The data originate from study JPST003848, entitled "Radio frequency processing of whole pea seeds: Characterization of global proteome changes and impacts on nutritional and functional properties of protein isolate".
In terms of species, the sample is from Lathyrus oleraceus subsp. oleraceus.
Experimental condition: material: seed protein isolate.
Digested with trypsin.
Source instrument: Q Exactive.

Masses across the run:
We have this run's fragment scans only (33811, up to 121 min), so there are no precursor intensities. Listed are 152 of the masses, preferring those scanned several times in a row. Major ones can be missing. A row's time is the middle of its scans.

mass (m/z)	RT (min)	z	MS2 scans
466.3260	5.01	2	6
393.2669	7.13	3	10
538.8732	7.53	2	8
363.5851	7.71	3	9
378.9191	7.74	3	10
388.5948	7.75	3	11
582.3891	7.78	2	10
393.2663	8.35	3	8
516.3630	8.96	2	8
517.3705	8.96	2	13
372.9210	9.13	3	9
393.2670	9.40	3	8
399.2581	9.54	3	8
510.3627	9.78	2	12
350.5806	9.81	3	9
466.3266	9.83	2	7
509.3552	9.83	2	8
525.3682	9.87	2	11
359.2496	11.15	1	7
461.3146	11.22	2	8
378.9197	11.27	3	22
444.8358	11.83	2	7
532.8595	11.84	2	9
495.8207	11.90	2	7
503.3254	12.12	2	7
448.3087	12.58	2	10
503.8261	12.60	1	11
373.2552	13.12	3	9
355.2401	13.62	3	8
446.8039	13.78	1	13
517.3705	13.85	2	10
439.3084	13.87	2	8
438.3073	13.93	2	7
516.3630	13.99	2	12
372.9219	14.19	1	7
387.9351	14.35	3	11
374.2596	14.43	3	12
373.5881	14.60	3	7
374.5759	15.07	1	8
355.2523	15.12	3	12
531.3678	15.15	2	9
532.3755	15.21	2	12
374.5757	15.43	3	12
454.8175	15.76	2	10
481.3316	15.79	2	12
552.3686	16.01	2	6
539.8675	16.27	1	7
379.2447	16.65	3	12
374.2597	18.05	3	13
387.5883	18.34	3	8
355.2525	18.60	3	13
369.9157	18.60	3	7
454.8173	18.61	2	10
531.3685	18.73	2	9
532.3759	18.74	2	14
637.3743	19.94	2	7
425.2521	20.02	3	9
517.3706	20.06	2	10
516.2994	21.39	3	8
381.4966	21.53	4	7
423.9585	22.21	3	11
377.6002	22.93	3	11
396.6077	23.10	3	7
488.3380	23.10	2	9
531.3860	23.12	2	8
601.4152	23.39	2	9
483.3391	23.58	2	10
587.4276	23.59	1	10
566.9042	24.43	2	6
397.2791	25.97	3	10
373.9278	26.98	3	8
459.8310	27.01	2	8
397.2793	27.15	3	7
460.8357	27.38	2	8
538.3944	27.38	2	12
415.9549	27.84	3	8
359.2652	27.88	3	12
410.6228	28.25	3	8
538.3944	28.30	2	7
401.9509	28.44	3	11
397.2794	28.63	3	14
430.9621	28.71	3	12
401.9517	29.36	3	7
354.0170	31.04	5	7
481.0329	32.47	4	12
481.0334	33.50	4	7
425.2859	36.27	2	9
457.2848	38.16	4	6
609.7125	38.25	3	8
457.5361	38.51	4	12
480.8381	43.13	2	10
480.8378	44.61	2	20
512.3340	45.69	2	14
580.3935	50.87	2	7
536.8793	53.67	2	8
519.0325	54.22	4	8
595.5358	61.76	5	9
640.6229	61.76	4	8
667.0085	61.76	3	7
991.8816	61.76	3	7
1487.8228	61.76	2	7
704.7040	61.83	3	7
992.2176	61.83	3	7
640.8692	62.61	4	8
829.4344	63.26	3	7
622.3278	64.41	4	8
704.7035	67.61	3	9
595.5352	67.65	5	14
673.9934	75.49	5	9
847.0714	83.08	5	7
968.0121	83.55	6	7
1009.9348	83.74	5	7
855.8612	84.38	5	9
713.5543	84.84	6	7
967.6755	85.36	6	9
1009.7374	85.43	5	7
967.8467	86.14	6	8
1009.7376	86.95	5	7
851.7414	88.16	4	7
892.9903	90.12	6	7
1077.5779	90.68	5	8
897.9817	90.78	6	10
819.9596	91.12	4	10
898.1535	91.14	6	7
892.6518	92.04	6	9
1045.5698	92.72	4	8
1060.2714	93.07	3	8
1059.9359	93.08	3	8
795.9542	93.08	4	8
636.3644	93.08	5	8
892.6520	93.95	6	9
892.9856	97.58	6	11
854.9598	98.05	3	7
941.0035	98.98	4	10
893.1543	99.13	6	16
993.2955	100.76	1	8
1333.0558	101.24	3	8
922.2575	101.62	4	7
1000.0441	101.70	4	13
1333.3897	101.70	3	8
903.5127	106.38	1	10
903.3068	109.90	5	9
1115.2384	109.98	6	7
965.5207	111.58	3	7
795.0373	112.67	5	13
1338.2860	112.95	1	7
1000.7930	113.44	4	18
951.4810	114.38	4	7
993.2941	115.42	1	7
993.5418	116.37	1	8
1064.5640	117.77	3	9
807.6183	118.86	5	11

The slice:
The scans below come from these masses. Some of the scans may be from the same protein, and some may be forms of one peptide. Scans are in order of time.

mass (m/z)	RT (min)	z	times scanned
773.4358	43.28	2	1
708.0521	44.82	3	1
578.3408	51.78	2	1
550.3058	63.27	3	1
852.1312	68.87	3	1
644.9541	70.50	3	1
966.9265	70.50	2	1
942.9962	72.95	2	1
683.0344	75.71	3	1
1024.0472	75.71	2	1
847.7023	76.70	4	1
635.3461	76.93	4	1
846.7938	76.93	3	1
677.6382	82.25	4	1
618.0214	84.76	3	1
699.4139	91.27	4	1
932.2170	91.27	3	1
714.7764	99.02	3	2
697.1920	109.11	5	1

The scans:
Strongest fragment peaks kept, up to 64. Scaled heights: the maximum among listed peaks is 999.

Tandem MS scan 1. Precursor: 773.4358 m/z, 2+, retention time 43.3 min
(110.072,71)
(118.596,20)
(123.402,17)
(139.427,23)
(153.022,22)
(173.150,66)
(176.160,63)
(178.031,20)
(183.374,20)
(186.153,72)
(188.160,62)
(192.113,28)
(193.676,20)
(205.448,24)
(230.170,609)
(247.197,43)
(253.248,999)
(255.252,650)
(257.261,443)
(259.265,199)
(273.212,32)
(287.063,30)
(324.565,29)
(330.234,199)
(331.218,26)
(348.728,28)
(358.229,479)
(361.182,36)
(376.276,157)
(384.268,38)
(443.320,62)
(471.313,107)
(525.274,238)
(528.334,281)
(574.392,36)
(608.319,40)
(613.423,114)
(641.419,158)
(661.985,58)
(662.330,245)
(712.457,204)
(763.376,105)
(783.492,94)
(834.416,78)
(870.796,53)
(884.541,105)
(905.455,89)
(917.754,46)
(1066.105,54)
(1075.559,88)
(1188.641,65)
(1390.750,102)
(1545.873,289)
Candidate: [+229.1629]-QLGIAATHC[+45.9877]K[+229.1629]
Reliability: 0.90
Other contenders: none close
Protein: Poly [ADP-ribose] polymerase (KIW84_074439, A0A9D4VTX5)
Assigned peaks: 376.276 is y1+ +K[+229.1629], 525.274 is y2+ +C[+45.9877], 662.330 is y3+ +H, 763.376 is y4+ +T, 834.416 is y5+ +A, 905.455 is y6+ +A, 1075.559 is y8+ +GI, 1188.641 is y9+ +L, 358.229 is b1+ +[+229.1629]-Q, 471.313 is b2+ +L, 528.334 is b3+ +G, 641.419 is b4+ +I, 712.457 is b5+ +A, 783.492 is b6+ +A, 884.541 is b7+ +T, 330.234 is a1+, 443.320 is a2+, 613.423 is a4+, 1545.873 is precursor+, 110.072 is Imm-H, 230.170 is tag ion

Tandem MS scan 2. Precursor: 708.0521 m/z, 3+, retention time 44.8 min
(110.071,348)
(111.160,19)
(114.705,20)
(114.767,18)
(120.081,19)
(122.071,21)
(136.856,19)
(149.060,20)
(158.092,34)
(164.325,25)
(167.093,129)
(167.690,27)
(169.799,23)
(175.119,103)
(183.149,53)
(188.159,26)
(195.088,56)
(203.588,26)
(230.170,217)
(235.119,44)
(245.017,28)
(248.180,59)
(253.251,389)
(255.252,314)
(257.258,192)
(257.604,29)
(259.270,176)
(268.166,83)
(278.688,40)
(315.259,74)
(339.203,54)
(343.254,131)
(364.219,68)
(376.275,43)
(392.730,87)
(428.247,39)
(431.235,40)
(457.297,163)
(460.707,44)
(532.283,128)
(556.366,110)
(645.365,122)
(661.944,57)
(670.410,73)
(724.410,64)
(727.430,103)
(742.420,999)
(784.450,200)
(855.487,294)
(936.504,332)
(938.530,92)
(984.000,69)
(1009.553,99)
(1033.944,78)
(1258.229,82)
Candidate: [TMT6plex]-INVNGGAM[Oxidation]AIGHPLGATGAR
Reliability: 0.99
Other contenders: none close
Protein: acetyl-CoA C-acyltransferase (KIW84_061310, A0A9D4W455)
Assigned peaks: 175.119 is y1+ +R, 532.283 is y6+, 645.365 is y7+ +L, 742.420 is y8+ +P, 936.504 is y10+ +GH, 343.254 is b1+ +[TMT6plex]-I, 457.297 is b2+ +N, 556.366 is b3+ +V, 670.410 is b4+ +N, 727.430 is b5+ +G, 784.450 is b6+ +G, 855.487 is b7+ +A, 158.092 is y1-NH3+, 724.410 is y8-H2O+, 431.235 is y9-H2O++, 938.530 is b8-CH4SO+, 315.259 is a1+, 167.093 is GH-CO internal, 195.088 is GH internal, 235.119 is HP internal, 268.166 is PLG internal, 339.203 is PLGA internal, 110.071 is Imm-H, 230.170 is tag ion

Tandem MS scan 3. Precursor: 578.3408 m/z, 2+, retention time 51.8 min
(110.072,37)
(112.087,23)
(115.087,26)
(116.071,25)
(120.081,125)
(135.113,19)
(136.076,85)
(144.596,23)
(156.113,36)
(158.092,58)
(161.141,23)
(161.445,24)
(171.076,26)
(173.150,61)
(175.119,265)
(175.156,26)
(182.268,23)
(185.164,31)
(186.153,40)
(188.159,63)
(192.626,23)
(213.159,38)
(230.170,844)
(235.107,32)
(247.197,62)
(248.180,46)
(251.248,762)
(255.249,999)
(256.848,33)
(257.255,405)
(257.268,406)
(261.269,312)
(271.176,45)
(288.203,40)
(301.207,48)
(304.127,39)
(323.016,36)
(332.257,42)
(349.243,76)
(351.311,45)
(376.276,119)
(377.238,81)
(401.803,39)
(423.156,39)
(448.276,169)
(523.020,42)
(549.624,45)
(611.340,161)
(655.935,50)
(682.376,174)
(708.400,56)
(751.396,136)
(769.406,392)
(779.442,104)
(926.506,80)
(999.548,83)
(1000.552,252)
Candidate: [TMT6plex]-FAYASVIR
Reliability: 0.99
Other contenders: none close
Protein: quinol--cytochrome-c reductase (KIW84_033120, A0A9D4XW23)
Assigned peaks: 175.119 is y1+ +R, 288.203 is y2+ +I, 708.400 is y6+, 779.442 is y7+ +A, 377.238 is b1+ +[TMT6plex]-F, 448.276 is b2+ +A, 611.340 is b3+ +Y, 682.376 is b4+ +A, 769.406 is b5+ +S, 158.092 is y1-NH3+, 271.176 is y2-NH3+, 751.396 is b5-H2O+, 349.243 is a1+, 112.087 is Imm-R-NH3, 120.081 is Imm-F, 136.076 is Imm-Y, 230.170 is tag ion

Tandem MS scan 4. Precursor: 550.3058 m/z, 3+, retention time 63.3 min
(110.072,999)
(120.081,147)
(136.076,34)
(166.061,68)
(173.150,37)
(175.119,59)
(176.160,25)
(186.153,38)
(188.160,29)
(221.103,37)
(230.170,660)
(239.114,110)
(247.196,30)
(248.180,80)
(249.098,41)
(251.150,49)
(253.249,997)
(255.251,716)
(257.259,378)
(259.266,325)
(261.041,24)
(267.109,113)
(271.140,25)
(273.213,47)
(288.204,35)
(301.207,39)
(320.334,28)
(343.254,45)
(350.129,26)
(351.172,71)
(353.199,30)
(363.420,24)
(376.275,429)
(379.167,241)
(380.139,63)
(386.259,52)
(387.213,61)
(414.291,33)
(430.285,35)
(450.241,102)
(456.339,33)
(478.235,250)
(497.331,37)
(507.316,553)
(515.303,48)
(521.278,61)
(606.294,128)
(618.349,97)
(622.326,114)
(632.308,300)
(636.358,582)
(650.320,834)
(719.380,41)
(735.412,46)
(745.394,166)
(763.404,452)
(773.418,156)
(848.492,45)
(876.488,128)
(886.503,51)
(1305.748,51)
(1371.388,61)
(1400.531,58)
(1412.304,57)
Candidate: [+229.1629]-C[+45.9877]VATLLHEMK[+229.1629]
Reliability: 0.90
Other contenders: none close
Protein: acetyl-CoA C-acyltransferase (KIW84_061310, A0A9D4W455)
Assigned peaks: 376.275 is y1+ +K[+229.1629], 507.316 is y2+ +M, 636.358 is y3+ +E, 773.418 is y4+ +H, 387.213 is y4++, 886.503 is y5+ +L, 379.167 is b1+ +[+229.1629]-C[+45.9877], 478.235 is b2+ +V, 650.320 is b4+ +AT, 763.404 is b5+ +L, 876.488 is b6+ +L, 618.349 is y3-H2O+, 632.308 is b4-H2O+, 745.394 is b5-H2O+, 351.172 is a1+, 450.241 is a2+, 521.278 is a3+, 622.326 is a4+, 735.412 is a5+, 848.492 is a6+, 239.114 is HE-CO internal, 249.098 is HE-H2O internal, 251.150 is LH internal, 267.109 is HE internal, 110.072 is Imm-H, 230.170 is tag ion

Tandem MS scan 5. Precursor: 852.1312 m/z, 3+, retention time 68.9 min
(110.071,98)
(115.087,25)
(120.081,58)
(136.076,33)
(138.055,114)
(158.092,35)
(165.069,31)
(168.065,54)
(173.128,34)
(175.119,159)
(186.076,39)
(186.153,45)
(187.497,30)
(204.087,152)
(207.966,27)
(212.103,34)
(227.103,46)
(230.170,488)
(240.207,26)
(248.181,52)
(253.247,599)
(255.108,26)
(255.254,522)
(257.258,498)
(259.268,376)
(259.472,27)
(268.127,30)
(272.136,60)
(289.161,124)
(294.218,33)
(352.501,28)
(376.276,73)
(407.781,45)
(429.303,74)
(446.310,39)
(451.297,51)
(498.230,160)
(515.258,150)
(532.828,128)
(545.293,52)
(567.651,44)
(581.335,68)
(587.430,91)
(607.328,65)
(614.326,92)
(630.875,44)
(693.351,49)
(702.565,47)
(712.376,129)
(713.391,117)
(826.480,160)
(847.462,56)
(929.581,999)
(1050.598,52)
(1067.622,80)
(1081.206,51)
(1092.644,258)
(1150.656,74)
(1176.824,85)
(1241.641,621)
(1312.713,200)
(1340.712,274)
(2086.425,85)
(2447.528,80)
Candidate: [+229.1629]-K[+229.1629]INDYC[+45.9877]VM[+15.9949]QLIVVPENR
Reliability: 0.90
Other contenders: none close
Protein: Poly [ADP-ribose] polymerase (KIW84_074439, A0A9D4VTX5)
Assigned peaks: 175.119 is y1+ +R, 289.161 is y2+ +N, 515.258 is y4+ +PE, 614.326 is y5+ +V, 713.391 is y6+ +V, 826.480 is y7+ +I, 1067.622 is y9+ +QL, 587.430 is b1+ +[+229.1629]-K[+229.1629], 294.218 is b1++, 407.781 is b3++ +IN, 929.581 is b4+ +D, 1092.644 is b5+ +Y, 1241.641 is b6+ +C[+45.9877], 1340.712 is b7+ +V, 158.092 is y1-NH3+, 272.136 is y2-NH3+, 498.230 is y4-NH3+, 1050.598 is y9-NH3+, 1150.656 is y10-CH4SO+, 1312.713 is a7+, 227.103 is PE internal, 136.076 is Imm-Y, 230.170 is tag ion

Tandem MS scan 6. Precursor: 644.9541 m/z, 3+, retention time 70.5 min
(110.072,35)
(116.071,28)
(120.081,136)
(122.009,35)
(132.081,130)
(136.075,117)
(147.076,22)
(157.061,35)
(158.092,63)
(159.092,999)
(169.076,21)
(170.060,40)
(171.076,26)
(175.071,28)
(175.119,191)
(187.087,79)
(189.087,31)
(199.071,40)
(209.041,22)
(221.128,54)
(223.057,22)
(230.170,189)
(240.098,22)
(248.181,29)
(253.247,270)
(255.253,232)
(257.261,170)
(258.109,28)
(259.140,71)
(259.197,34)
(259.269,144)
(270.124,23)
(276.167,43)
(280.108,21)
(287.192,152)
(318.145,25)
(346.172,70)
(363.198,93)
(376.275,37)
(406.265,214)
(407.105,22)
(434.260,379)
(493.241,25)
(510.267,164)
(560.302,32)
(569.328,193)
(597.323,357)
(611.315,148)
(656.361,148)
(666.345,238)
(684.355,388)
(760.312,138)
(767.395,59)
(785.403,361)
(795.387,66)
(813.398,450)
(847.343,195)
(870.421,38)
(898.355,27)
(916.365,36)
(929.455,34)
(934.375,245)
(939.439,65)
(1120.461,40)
Candidate: [+229.1629]-GFYSEWSSC[+45.9877]TFSTR
Reliability: 0.90
Other contenders: none close
Protein: Poly [ADP-ribose] polymerase (KIW84_074439, A0A9D4VTX5)
Assigned peaks: 175.119 is y1+ +R, 276.167 is y2+ +T, 363.198 is y3+ +S, 510.267 is y4+ +F, 611.315 is y5+ +T, 760.312 is y6+ +C[+45.9877], 847.343 is y7+ +S, 934.375 is y8+ +S, 1120.461 is y9+ +W, 287.192 is b1+ +[+229.1629]-G, 434.260 is b2+ +F, 597.323 is b3+ +Y, 684.355 is b4+ +S, 813.398 is b5+ +E, 158.092 is y1-NH3+, 259.140 is y2-NH3+, 346.172 is y3-NH3+, 493.241 is y4-NH3+, 916.365 is y8-H2O+, 666.345 is b4-H2O+, 795.387 is b5-H2O+, 259.197 is a1+, 406.265 is a2+, 569.328 is a3+, 656.361 is a4+, 785.403 is a5+, 147.076 is SS-CO internal, 157.061 is SS-H2O internal, 171.076 is ST-H2O internal, 175.071 is SS internal, 189.087 is ST internal, 120.081 is Imm-F, 136.075 is Imm-Y, 159.092 is Imm-W, 230.170 is tag ion

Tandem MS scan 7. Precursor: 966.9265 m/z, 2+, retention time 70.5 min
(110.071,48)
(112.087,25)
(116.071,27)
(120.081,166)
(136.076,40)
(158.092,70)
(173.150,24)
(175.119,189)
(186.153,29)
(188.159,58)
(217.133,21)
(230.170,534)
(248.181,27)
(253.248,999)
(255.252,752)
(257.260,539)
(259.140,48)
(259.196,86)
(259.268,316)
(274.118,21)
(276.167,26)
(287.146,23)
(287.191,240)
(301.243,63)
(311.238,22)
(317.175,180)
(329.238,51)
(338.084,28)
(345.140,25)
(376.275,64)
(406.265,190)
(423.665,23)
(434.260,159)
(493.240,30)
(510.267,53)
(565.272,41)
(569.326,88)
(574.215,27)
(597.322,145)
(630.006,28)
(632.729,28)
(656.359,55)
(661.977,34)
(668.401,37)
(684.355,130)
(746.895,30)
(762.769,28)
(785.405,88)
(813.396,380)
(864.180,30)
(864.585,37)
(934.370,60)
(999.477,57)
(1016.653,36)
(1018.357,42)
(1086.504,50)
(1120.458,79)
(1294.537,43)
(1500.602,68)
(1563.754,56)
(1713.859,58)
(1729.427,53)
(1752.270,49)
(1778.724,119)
The same neutral mass as scan 6, at another charge and at about the same time. Shared peaks include scan 6's b3+, b4+, b5+, y1+, y2+, y4+, y8+ and y9+.
Candidate: [+229.1629]-GFYSEWSSC[+45.9877]TFSTR
Reliability: 0.90
Other contenders: none close
Protein: Poly [ADP-ribose] polymerase (KIW84_074439, A0A9D4VTX5)
Assigned peaks: 175.119 is y1+ +R, 276.167 is y2+ +T, 510.267 is y4+ +FS, 934.370 is y8+, 1120.458 is y9+ +W, 287.191 is b1+ +[+229.1629]-G, 434.260 is b2+ +F, 597.322 is b3+ +Y, 684.355 is b4+ +S, 813.396 is b5+ +E, 999.477 is b6+ +W, 1086.504 is b7+ +S, 158.092 is y1-NH3+, 259.140 is y2-NH3+, 493.240 is y4-NH3+, 259.196 is a1+, 406.265 is a2+, 569.326 is a3+, 656.359 is a4+, 785.405 is a5+, 338.084 is SC[+45.9877]T internal, 112.087 is Imm-R-NH3, 120.081 is Imm-F, 136.076 is Imm-Y, 230.170 is tag ion

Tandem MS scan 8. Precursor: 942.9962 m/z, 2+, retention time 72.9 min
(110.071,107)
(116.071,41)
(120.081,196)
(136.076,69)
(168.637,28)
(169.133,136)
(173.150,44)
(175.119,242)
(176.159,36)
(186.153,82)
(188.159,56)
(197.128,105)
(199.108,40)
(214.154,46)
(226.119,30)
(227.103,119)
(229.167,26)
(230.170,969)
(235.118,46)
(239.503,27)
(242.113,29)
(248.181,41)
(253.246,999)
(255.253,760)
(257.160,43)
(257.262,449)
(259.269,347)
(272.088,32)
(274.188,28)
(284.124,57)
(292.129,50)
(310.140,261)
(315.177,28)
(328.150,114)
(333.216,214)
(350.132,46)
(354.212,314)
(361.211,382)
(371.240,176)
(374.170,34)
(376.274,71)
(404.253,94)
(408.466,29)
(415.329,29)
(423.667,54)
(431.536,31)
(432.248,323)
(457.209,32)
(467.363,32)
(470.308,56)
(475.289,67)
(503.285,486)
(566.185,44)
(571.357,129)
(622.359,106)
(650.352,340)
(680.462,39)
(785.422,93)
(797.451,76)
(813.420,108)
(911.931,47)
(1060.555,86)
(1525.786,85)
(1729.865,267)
Candidate: [TMT6plex]-MAAFYAGFPETVPVR
Reliability: 0.99
Other contenders: none close
Protein: acetyl-CoA C-acyltransferase (KIW84_061310, A0A9D4W455)
Assigned peaks: 175.119 is y1+ +R, 274.188 is y2+ +V, 371.240 is y3+ +P, 470.308 is y4+ +V, 571.357 is y5+ +T, 797.451 is y7+ +PE, 361.211 is b1+ +[TMT6plex]-M, 432.248 is b2+ +A, 503.285 is b3+ +A, 650.352 is b4+ +F, 813.420 is b5+ +Y, 257.160 is y2-NH3+, 354.212 is y3-NH3+, 333.216 is a1+, 404.253 is a2+, 475.289 is a3+, 622.359 is a4+, 785.422 is a5+, 292.129 is YAG internal, 310.140 is PET-H2O internal, 328.150 is PET internal, 374.170 is FPE internal, 120.081 is Imm-F, 136.076 is Imm-Y, 230.170 is tag ion

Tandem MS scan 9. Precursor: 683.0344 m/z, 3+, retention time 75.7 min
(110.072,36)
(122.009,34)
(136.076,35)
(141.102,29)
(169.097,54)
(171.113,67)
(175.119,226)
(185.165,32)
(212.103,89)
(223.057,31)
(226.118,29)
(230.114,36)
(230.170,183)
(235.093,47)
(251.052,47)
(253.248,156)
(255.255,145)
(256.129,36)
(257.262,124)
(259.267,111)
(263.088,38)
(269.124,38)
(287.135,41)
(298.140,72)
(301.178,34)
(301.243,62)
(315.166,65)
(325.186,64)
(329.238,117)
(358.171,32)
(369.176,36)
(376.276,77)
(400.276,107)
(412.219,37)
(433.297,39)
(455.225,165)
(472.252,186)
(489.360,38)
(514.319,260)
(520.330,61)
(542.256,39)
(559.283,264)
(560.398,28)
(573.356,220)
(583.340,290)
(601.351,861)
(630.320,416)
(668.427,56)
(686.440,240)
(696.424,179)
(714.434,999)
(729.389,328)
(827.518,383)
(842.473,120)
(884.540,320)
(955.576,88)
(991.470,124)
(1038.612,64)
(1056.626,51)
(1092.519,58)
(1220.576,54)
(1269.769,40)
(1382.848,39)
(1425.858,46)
Candidate: [+229.1629]-VANSIIGATC[+45.9877]LVASPAER
Reliability: 0.90
Other contenders: none close
Protein: Poly [ADP-ribose] polymerase (KIW84_074439, A0A9D4VTX5)
Assigned peaks: 175.119 is y1+ +R, 472.252 is y4+ +PAE, 559.283 is y5+ +S, 630.320 is y6+ +A, 729.389 is y7+ +V, 842.473 is y8+ +L, 991.470 is y9+ +C[+45.9877], 1092.519 is y10+ +T, 1220.576 is y12+ +GA, 329.238 is b1+ +[+229.1629]-V, 400.276 is b2+ +A, 514.319 is b3+ +N, 601.351 is b4+ +S, 714.434 is b5+ +I, 827.518 is b6+ +I, 884.540 is b7+ +G, 955.576 is b8+ +A, 1056.626 is b9+ +T, 287.135 is y2-NH3+, 358.171 is y3-NH3+, 455.225 is y4-NH3+, 542.256 is y5-NH3+, 583.340 is b4-H2O+, 696.424 is b5-H2O+, 1038.612 is b9-H2O+, 301.243 is a1+, 573.356 is a4+, 686.440 is a5+, 141.102 is PA-CO internal, 169.097 is PA internal, 171.113 is IG internal, 212.103 is GAT-H2O internal, 223.057 is TC[+45.9877]-CO internal, 230.114 is GAT internal, 235.093 is C[+45.9877]L-CO internal, 251.052 is TC[+45.9877] internal, 256.129 is ASP internal, 263.088 is C[+45.9877]L internal, 298.140 is PAE internal, 315.166 is NSI internal, 230.170 is tag ion

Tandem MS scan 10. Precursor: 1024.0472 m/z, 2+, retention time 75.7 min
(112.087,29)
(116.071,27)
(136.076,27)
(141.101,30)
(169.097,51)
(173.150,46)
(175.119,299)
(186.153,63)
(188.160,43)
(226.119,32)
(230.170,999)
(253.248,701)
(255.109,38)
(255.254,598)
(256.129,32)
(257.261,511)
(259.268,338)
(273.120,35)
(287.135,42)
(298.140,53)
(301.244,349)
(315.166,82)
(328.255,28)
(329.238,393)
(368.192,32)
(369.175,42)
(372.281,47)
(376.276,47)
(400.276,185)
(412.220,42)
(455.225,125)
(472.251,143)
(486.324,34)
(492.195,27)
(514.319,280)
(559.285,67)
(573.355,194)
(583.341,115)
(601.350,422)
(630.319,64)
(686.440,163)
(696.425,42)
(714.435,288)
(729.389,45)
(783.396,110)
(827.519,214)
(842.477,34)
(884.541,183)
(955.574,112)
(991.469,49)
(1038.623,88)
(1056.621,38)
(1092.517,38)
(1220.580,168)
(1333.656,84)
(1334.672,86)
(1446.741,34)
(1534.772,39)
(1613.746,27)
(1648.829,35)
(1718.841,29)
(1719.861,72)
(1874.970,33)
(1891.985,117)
The same neutral mass as scan 9, in a different charge state and at about the same time. Recurring here: scan 9's y4+, y5+, y6+, y7+, y8+, y9+, y10+ and y12+.
Candidate: [+229.1629]-VANSIIGATC[+45.9877]LVASPAER
Reliability: 0.90
Other contenders: none close
Protein: Poly [ADP-ribose] polymerase (KIW84_074439, A0A9D4VTX5)
Assigned peaks: 175.119 is y1+ +R, 472.251 is y4+ +PAE, 559.285 is y5+ +S, 630.319 is y6+ +A, 729.389 is y7+ +V, 842.477 is y8+ +L, 991.469 is y9+ +C[+45.9877], 1092.517 is y10+ +T, 1220.580 is y12+ +GA, 1333.656 is y13+ +I, 1446.741 is y14+ +I, 1718.841 is y17+ +ANS, 329.238 is b1+ +[+229.1629]-V, 400.276 is b2+ +A, 514.319 is b3+ +N, 601.350 is b4+ +S, 714.435 is b5+ +I, 827.519 is b6+ +I, 884.541 is b7+ +G, 955.574 is b8+ +A, 1056.621 is b9+ +T, 287.135 is y2-NH3+, 455.225 is y4-NH3+, 583.341 is b4-H2O+, 696.425 is b5-H2O+, 1038.623 is b9-H2O+, 301.244 is a1+, 372.281 is a2+, 486.324 is a3+, 573.355 is a4+, 686.440 is a5+, 141.101 is PA-CO internal, 169.097 is PA internal, 255.109 is ANS-H2O internal, 256.129 is ASP internal, 273.120 is ANS internal, 298.140 is PAE internal, 315.166 is NSI internal, 112.087 is Imm-R-NH3, 230.170 is tag ion

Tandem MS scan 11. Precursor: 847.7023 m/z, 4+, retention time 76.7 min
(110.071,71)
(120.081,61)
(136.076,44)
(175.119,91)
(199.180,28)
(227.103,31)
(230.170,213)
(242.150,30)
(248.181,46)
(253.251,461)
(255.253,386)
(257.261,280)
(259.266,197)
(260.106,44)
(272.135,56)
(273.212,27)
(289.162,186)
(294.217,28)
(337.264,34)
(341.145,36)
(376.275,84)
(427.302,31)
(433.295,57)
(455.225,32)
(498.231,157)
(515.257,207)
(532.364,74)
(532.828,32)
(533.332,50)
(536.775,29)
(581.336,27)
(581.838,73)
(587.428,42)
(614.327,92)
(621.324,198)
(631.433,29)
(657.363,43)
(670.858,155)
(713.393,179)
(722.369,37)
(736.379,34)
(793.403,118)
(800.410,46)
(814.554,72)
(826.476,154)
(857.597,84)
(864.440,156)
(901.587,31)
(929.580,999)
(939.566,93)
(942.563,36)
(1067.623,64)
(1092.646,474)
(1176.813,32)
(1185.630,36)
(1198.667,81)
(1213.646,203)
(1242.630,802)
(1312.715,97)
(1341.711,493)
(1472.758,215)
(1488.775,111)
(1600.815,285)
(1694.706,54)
Candidate: [TMT6plex]-NSFGSAAPPFAGSDLVLSPSQWSSHVVGK[TMT6plex]
Reliability: 0.90
Other contenders: none close
Protein: Protein arginine N-methyltransferase (KIW84_050936, A0A9D4WIR2)
Assigned peaks: 376.275 is y1+ +K[TMT6plex], 433.295 is y2+ +G, 532.364 is y3+ +V, 631.433 is y4+ +V, 942.563 is y7+ +SSH, 722.369 is b5+, 793.403 is b6+ +A, 864.440 is b7+ +A, 110.071 is Imm-H, 120.081 is Imm-F, 230.170 is tag ion

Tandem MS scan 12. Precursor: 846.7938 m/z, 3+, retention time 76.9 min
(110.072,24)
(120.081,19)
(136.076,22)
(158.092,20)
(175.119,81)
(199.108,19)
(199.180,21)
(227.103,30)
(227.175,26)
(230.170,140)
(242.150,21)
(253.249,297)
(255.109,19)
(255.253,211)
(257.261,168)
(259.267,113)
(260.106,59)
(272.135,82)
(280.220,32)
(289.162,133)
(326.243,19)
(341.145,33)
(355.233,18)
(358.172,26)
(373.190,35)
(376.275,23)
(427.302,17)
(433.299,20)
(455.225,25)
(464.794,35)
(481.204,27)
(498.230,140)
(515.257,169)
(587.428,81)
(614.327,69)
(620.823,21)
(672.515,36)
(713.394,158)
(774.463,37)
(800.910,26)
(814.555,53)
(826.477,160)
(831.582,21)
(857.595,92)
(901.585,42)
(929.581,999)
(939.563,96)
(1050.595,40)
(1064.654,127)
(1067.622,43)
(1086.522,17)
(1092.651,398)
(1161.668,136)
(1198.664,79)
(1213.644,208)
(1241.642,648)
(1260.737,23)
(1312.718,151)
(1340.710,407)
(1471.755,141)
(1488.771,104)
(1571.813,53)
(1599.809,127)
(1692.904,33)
Against scan 5, the neutral mass is about 16.01 Da lighter. Recurring here: scan 5's b7+, y1+, y2+, y4+, y5+, y6+, y7+ and y9+.
Candidate: [+229.1629]-K[+229.1629]INDYC[+45.9877]VMQLIVVPENR
Reliability: 0.90
Other contenders: none close
Protein: Poly [ADP-ribose] polymerase (KIW84_074439, A0A9D4VTX5)
Assigned peaks: 175.119 is y1+ +R, 289.162 is y2+ +N, 515.257 is y4+ +PE, 614.327 is y5+ +V, 713.394 is y6+ +V, 826.477 is y7+ +I, 939.563 is y8+ +L, 1067.622 is y9+ +Q, 1198.664 is y10+ +M, 587.428 is b1+ +[+229.1629]-K[+229.1629], 814.555 is b3+ +IN, 929.581 is b4+ +D, 1092.651 is b5+ +Y, 1241.642 is b6+ +C[+45.9877], 1340.710 is b7+ +V, 1471.755 is b8+ +M, 1599.809 is b9+ +Q, 158.092 is y1-NH3+, 272.135 is y2-NH3+, 498.230 is y4-NH3+, 1050.595 is y9-NH3+, 672.515 is a2+, 901.585 is a4+, 1064.654 is a5+, 1213.644 is a6+, 1312.718 is a7+, 1571.813 is a9+, 199.108 is PE-CO internal, 199.180 is LI-CO internal, 227.103 is PE internal, 227.175 is LI internal, 242.150 is QL internal, 260.106 is MQ internal, 326.243 is LIV internal, 341.145 is PEN internal, 355.233 is QLI internal, 373.190 is MQL internal, 136.076 is Imm-Y, 230.170 is tag ion

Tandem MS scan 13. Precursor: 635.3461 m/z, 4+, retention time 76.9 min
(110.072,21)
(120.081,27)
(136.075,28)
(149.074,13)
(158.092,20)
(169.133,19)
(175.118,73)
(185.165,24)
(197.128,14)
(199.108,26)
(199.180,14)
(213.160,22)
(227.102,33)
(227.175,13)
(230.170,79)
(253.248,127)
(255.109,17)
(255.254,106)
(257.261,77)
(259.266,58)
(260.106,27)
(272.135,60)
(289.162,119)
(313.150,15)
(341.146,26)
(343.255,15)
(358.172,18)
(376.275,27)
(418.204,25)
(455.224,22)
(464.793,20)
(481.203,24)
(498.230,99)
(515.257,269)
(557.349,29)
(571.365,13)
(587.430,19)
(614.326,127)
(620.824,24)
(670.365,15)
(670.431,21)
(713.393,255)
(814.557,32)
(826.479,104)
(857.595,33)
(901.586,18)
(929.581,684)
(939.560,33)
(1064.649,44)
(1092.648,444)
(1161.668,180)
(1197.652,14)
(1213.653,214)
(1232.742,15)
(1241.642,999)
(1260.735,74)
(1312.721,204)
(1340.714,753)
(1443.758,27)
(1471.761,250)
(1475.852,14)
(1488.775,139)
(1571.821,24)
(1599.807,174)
The same neutral mass as scan 12, in a different charge state and at about the same time. Recurring here: scan 12's b9+, y1+, y2+, y4+, y5+, y6+, y7+ and y8+.
Candidate: [+229.1629]-K[+229.1629]INDYC[+45.9877]VMQLIVVPENR
Reliability: 0.90
Other contenders: none close
Protein: Poly [ADP-ribose] polymerase (KIW84_074439, A0A9D4VTX5)
Assigned peaks: 175.118 is y1+ +R, 289.162 is y2+ +N, 418.204 is y3+ +E, 515.257 is y4+ +P, 614.326 is y5+ +V, 713.393 is y6+ +V, 826.479 is y7+ +I, 939.560 is y8+ +L, 587.430 is b1+ +[+229.1629]-K[+229.1629], 814.557 is b3+ +IN, 929.581 is b4+ +D, 1092.648 is b5+ +Y, 1241.642 is b6+ +C[+45.9877], 1340.714 is b7+ +V, 1471.761 is b8+ +M, 1599.807 is b9+ +Q, 158.092 is y1-NH3+, 272.135 is y2-NH3+, 498.230 is y4-NH3+, 901.586 is a4+, 1064.649 is a5+, 1213.653 is a6+, 1312.721 is a7+, 1443.758 is a8+, 1571.821 is a9+, 169.133 is VP-CO internal, 185.165 is IV-CO internal, 197.128 is VP internal, 199.108 is PE-CO internal, 199.180 is LI-CO internal, 213.160 is IV internal, 227.102 is PE internal, 227.175 is LI internal, 260.106 is MQ internal, 341.146 is PEN internal, 136.075 is Imm-Y, 230.170 is tag ion

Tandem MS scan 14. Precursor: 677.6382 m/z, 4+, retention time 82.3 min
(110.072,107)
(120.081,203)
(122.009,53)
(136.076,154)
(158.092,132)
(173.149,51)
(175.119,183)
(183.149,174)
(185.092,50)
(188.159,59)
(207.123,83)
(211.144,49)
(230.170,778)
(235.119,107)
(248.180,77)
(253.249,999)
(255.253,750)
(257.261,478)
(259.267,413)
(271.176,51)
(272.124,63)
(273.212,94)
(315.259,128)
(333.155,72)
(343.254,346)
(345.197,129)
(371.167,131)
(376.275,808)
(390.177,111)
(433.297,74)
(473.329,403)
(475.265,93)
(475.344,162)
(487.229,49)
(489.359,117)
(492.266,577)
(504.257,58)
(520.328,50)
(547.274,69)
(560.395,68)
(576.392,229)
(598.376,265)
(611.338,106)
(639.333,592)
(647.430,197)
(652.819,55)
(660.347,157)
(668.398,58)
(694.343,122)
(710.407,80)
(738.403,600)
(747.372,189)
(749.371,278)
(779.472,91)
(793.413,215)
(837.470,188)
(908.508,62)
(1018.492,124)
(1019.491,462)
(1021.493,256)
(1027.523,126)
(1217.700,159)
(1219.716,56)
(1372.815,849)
Candidate: [TMT6plex]-FDFVVAPLTDPSYRPSLVPK[TMT6plex] selected as M+1
Reliability: 0.90
Other contenders: none close
Protein: Protein arginine N-methyltransferase (KIW84_050936, A0A9D4WIR2)
Assigned peaks: 376.275 is y1+ +K[TMT6plex], 473.329 is y2+ +P, 1372.815 is y10+, 492.266 is b2+ +[TMT6plex]-FD, 639.333 is b3+ +F, 738.403 is b4+ +V, 837.470 is b5+ +V, 908.508 is b6+ +A, 611.338 is a3+, 710.407 is a4+, 504.257 is PSYR internal, 120.081 is Imm-F, 136.076 is Imm-Y, 230.170 is tag ion

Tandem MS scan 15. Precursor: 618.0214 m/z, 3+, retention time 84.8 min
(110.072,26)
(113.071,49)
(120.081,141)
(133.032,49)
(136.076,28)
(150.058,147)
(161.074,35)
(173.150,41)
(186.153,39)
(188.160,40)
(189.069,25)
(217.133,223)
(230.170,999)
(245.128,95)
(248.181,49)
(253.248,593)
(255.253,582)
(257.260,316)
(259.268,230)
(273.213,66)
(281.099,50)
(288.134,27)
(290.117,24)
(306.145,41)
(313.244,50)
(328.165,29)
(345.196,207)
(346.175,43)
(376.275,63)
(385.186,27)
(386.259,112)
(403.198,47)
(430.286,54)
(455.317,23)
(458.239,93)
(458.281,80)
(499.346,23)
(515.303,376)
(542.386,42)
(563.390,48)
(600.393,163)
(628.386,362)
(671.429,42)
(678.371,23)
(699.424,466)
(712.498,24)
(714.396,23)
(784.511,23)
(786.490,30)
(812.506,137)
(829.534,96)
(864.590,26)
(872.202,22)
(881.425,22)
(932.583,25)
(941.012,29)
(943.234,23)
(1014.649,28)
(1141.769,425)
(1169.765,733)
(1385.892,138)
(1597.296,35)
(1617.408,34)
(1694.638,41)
Candidate: [TMT6plex]-DLGLAIK[TMT6plex]PFTGMM
Reliability: 0.99
Other contenders: none close
Protein: Poly [ADP-ribose] polymerase (KIW84_074439, A0A9D4VTX5)
Assigned peaks: 150.058 is y1+ +M, 281.099 is y2+ +M, 345.196 is b1+ +[TMT6plex]-D, 458.281 is b2+ +L, 515.303 is b3+ +G, 628.386 is b4+ +L, 699.424 is b5+ +A, 812.506 is b6+ +I, 1169.765 is b7+ +K[TMT6plex], 430.286 is a2+, 600.393 is a4+, 671.429 is a5+, 784.511 is a6+, 1141.769 is a7+, 288.134 is FTG-H2O internal, 290.117 is TGM internal, 306.145 is FTG internal, 328.165 is PFT-H2O internal, 346.175 is PFT internal, 403.198 is PFTG internal, 542.386 is AIK[TMT6plex] internal, 120.081 is Imm-F, 230.170 is tag ion

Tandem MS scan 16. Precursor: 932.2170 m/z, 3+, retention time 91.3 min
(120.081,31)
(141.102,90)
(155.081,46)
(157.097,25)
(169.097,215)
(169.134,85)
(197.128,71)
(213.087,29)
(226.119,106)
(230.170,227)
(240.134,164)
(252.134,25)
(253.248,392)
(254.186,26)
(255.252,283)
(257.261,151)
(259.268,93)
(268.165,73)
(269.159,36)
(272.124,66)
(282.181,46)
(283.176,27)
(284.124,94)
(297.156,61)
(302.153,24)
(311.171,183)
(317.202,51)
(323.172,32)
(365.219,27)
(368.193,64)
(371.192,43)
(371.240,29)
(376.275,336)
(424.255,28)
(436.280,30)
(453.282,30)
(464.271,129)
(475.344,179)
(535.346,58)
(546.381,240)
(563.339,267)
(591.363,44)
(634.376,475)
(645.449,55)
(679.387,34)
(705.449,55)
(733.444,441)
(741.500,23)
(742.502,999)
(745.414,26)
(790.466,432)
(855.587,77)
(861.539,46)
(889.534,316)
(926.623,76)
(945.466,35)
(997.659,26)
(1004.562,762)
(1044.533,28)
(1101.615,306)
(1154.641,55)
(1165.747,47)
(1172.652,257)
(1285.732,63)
Candidate: [TMT6plex]-SFVAVGVDPAIMGVGPAAAIPVAVK[TMT6plex]
Reliability: 0.99
Other contenders: none close
Protein: acetyl-CoA C-acyltransferase (KIW84_061310, A0A9D4W455)
Assigned peaks: 376.275 is y1+ +K[TMT6plex], 475.344 is y2+ +V, 546.381 is y3+ +A, 645.449 is y4+ +V, 742.502 is y5+ +P, 855.587 is y6+ +I, 926.623 is y7+ +A, 997.659 is y8+ +A, 1165.747 is y10+ +PA, 317.202 is b1+ +[TMT6plex]-S, 464.271 is b2+ +F, 563.339 is b3+ +V, 634.376 is b4+ +A, 733.444 is b5+ +V, 790.466 is b6+ +G, 889.534 is b7+ +V, 1004.562 is b8+ +D, 1101.615 is b9+ +P, 1172.652 is b10+ +A, 1285.732 is b11+ +I, 1154.641 is b10-H2O+, 436.280 is a2+, 535.346 is a3+, 705.449 is a5+, 861.539 is a7+, 141.102 is PA-CO internal, 155.081 is GP internal, 157.097 is VG internal, 169.097 is PA internal, 169.134 is PV-CO internal, 197.128 is PV internal, 213.087 is DP internal, 226.119 is GPA internal, 240.134 is PAA internal, 268.165 is PVA internal, 272.124 is GVD internal, 282.181 is PAI internal, 284.124 is DPA internal, 297.156 is GPAA internal, 302.153 is IMG internal, 311.171 is GVGP internal, 371.192 is VGVD internal, 424.255 is PAAAI internal, 120.081 is Imm-F, 230.170 is tag ion

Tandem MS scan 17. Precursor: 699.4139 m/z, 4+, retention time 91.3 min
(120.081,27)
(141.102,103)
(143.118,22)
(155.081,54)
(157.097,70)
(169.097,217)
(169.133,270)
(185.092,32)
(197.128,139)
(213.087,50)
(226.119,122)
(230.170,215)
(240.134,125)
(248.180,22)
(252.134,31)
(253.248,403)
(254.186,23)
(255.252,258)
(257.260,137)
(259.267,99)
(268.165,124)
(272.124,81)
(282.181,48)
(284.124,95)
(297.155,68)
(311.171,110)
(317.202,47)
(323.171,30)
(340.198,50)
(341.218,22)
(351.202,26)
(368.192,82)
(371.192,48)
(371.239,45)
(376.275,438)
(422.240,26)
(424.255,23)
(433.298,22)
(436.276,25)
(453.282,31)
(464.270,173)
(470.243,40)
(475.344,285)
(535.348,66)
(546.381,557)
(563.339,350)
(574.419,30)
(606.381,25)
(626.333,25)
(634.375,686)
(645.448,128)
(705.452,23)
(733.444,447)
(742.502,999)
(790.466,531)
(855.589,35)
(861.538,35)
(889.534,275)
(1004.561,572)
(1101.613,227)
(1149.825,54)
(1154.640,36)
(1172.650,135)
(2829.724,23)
The same neutral mass as scan 16, at another charge and at about the same time. The peaks in common include scan 16's b9+, b10+, y1+, y2+, y3+, y4+, y5+ and y6+.
Candidate: [TMT6plex]-SFVAVGVDPAIMGVGPAAAIPVAVK[TMT6plex]
Reliability: 0.99
Other contenders: none close
Protein: acetyl-CoA C-acyltransferase (KIW84_061310, A0A9D4W455)
Assigned peaks: 376.275 is y1+ +K[TMT6plex], 475.344 is y2+ +V, 546.381 is y3+ +A, 645.448 is y4+ +V, 742.502 is y5+ +P, 855.589 is y6+ +I, 317.202 is b1+ +[TMT6plex]-S, 464.270 is b2+ +F, 563.339 is b3+ +V, 634.375 is b4+ +A, 733.444 is b5+ +V, 790.466 is b6+ +G, 889.534 is b7+ +V, 1004.561 is b8+ +D, 1101.613 is b9+ +P, 1172.650 is b10+ +A, 1154.640 is b10-H2O+, 436.276 is a2+, 535.348 is a3+, 606.381 is a4+, 705.452 is a5+, 861.538 is a7+, 141.102 is PA-CO internal, 155.081 is GP internal, 157.097 is VG internal, 169.097 is PA internal, 169.133 is PV-CO internal, 185.092 is DP-CO internal, 197.128 is PV internal, 213.087 is DP internal, 226.119 is GPA internal, 240.134 is PAA internal, 268.165 is PVA internal, 272.124 is GVD internal, 282.181 is PAI internal, 284.124 is DPA internal, 297.155 is GPAA internal, 311.171 is GVGP internal, 371.192 is VGVD internal, 424.255 is PAAAI internal, 470.243 is PAIMG internal, 120.081 is Imm-F, 230.170 is tag ion

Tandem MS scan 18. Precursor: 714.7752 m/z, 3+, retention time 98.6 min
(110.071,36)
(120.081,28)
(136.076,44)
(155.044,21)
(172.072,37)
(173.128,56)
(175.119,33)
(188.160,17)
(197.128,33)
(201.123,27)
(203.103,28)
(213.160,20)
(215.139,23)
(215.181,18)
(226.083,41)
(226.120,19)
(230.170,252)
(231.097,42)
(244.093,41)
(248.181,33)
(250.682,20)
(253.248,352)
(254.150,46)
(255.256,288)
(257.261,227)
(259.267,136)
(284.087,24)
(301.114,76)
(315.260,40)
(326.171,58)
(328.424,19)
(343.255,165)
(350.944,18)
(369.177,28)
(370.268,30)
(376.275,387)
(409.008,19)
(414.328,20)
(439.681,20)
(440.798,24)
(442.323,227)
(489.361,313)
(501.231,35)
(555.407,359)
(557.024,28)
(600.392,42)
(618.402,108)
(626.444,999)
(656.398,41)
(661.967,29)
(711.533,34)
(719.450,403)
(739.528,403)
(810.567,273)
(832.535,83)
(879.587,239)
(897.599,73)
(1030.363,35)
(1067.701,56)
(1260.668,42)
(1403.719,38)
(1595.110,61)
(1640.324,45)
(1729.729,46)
Candidate: [TMT6plex]-LVLAIASLGNEITELK[TMT6plex]
Reliability: 0.99
Other contenders: none close
Protein: Poly [ADP-ribose] polymerase (KIW84_074439, A0A9D4VTX5)
Assigned peaks: 376.275 is y1+ +K[TMT6plex], 489.361 is y2+ +L, 618.402 is y3+ +E, 719.450 is y4+ +T, 832.535 is y5+ +I, 343.255 is b1+ +[TMT6plex]-L, 442.323 is b2+ +V, 555.407 is b3+ +L, 626.444 is b4+ +A, 739.528 is b5+ +I, 810.567 is b6+ +A, 897.599 is b7+ +S, 1067.701 is b9+ +LG, 600.392 is y3-H2O+, 879.587 is b7-H2O+, 315.260 is a1+, 414.328 is a2+, 711.533 is a5+, 172.072 is GN internal, 173.128 is SL-CO internal, 197.128 is IT-H2O internal, 201.123 is SL internal, 203.103 is TE-CO internal, 213.160 is VL internal, 215.139 is IT internal, 226.083 is NE-H2O internal, 231.097 is TE internal, 244.093 is NE internal, 301.114 is GNE internal, 230.170 is tag ion

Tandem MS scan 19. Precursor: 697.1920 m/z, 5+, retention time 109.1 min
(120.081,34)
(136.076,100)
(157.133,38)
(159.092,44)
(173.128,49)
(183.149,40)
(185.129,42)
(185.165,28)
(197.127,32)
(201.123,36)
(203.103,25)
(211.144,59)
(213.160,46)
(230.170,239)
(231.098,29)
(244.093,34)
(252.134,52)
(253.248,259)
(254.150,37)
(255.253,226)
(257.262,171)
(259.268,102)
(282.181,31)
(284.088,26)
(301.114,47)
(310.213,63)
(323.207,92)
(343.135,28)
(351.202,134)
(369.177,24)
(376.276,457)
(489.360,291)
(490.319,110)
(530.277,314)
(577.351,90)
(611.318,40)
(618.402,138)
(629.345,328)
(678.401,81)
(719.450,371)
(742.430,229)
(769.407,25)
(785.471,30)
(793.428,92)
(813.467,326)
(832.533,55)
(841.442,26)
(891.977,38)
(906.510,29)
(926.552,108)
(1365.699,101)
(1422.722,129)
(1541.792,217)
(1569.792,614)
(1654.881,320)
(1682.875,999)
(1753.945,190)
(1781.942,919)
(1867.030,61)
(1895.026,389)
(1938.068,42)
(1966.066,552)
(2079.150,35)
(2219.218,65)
Compared with scan 18, the neutral mass is about 1339.62 Da heavier. Shared peaks include scan 18's y1+, y2+, y3+, y4+ and y5+. Shifted by that mass: that scan's b1+ to 1682.875 (b13+ here), b2+ to 1781.942 (b14+ here), b3+ to 1895.026 (b15+ here), b4+ to 1966.066 (b16+ here), b5+ to 2079.150 (b17+ here).
Candidate: [TMT6plex]-YGFTAVDRPEGFLVLAIASLGNEITELK[TMT6plex]
Reliability: 0.99
Other contenders: none close
Protein: Poly [ADP-ribose] polymerase (KIW84_074439, A0A9D4VTX5)
Assigned peaks: 376.276 is y1+ +K[TMT6plex], 489.360 is y2+ +L, 618.402 is y3+ +E, 719.450 is y4+ +T, 832.533 is y5+ +I, 769.407 is b5+, 1365.699 is b10+, 1422.722 is b11+ +G, 1569.792 is b12+ +F, 1682.875 is b13+ +L, 1781.942 is b14+ +V, 1895.026 is b15+ +L, 1966.066 is b16+ +A, 2079.150 is b17+ +I, 2219.218 is b19-H2O+, 1541.792 is a12+, 1654.881 is a13+, 1753.945 is a14+, 1867.030 is a15+, 1938.068 is a16+, 157.133 is LA-CO internal, 173.128 is SL-CO internal, 185.129 is LA internal, 185.165 is LV-CO internal, 201.123 is SL internal, 203.103 is TE-CO internal, 213.160 is LV internal, 231.098 is TE internal, 244.093 is NE internal, 301.114 is GNE internal, 120.081 is Imm-F, 136.076 is Imm-Y, 230.170 is tag ion

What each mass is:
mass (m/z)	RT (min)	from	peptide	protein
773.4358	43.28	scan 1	[+229.1629]-QLGIAATHC[+45.9877]K[+229.1629]	Poly [ADP-ribose] polymerase (A0A9D4VTX5)
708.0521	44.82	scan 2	[TMT6plex]-INVNGGAM[Oxidation]AIGHPLGATGAR	acetyl-CoA C-acyltransferase (A0A9D4W455)
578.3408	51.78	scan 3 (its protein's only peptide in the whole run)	[TMT6plex]-FAYASVIR	quinol--cytochrome-c reductase (A0A9D4XW23) (rests on one peptide)
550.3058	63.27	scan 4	[+229.1629]-C[+45.9877]VATLLHEMK[+229.1629]	acetyl-CoA C-acyltransferase (A0A9D4W455)
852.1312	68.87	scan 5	[+229.1629]-K[+229.1629]INDYC[+45.9877]VM[+15.9949]QLIVVPENR	Poly [ADP-ribose] polymerase (A0A9D4VTX5)
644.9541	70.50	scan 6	[+229.1629]-GFYSEWSSC[+45.9877]TFSTR	Poly [ADP-ribose] polymerase (A0A9D4VTX5)
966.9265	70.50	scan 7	[+229.1629]-GFYSEWSSC[+45.9877]TFSTR	Poly [ADP-ribose] polymerase (A0A9D4VTX5)
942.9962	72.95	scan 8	[TMT6plex]-MAAFYAGFPETVPVR	acetyl-CoA C-acyltransferase (A0A9D4W455)
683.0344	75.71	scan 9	[+229.1629]-VANSIIGATC[+45.9877]LVASPAER	Poly [ADP-ribose] polymerase (A0A9D4VTX5)
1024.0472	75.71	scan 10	[+229.1629]-VANSIIGATC[+45.9877]LVASPAER	Poly [ADP-ribose] polymerase (A0A9D4VTX5)
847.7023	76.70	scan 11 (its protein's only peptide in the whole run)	[TMT6plex]-NSFGSAAPPFAGSDLVLSPSQWSSHVVGK[TMT6plex]	Protein arginine N-methyltransferase (A0A9D4WIR2) (rests on one peptide)
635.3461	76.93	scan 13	[+229.1629]-K[+229.1629]INDYC[+45.9877]VMQLIVVPENR	Poly [ADP-ribose] polymerase (A0A9D4VTX5)
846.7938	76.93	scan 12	[+229.1629]-K[+229.1629]INDYC[+45.9877]VMQLIVVPENR	Poly [ADP-ribose] polymerase (A0A9D4VTX5)
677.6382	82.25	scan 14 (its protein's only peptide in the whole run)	[TMT6plex]-FDFVVAPLTDPSYRPSLVPK[TMT6plex] selected as M+1	Protein arginine N-methyltransferase (A0A9D4WIR2) (rests on one peptide)
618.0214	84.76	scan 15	[TMT6plex]-DLGLAIK[TMT6plex]PFTGMM	Poly [ADP-ribose] polymerase (A0A9D4VTX5)
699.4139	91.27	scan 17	[TMT6plex]-SFVAVGVDPAIMGVGPAAAIPVAVK[TMT6plex]	acetyl-CoA C-acyltransferase (A0A9D4W455)
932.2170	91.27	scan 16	[TMT6plex]-SFVAVGVDPAIMGVGPAAAIPVAVK[TMT6plex]	acetyl-CoA C-acyltransferase (A0A9D4W455)
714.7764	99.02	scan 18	[TMT6plex]-LVLAIASLGNEITELK[TMT6plex]	Poly [ADP-ribose] polymerase (A0A9D4VTX5)
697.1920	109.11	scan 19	[TMT6plex]-YGFTAVDRPEGFLVLAIASLGNEITELK[TMT6plex]	Poly [ADP-ribose] polymerase (A0A9D4VTX5)

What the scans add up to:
- Scans 1, 5, 6, 7, 9, 10, 12, 13, 15, 18 and 19: 7 peptides of Poly [ADP-ribose] polymerase (KIW84_074439, A0A9D4VTX5). These scans cover residues 130-143, 180-192, 217-234, 346-362, 443-452 and 699-726 of its 813 residues.
- Scans 2, 4, 8, 16 and 17: 4 peptides of acetyl-CoA C-acyltransferase (KIW84_061310, A0A9D4W455). These scans cover residues 121-135, 325-349 and 385-414 of its 464 residues.
- Scans 11 and 14: 2 peptides of Protein arginine N-methyltransferase (KIW84_050936, A0A9D4WIR2). These scans cover residues 86-134 of its 694 residues.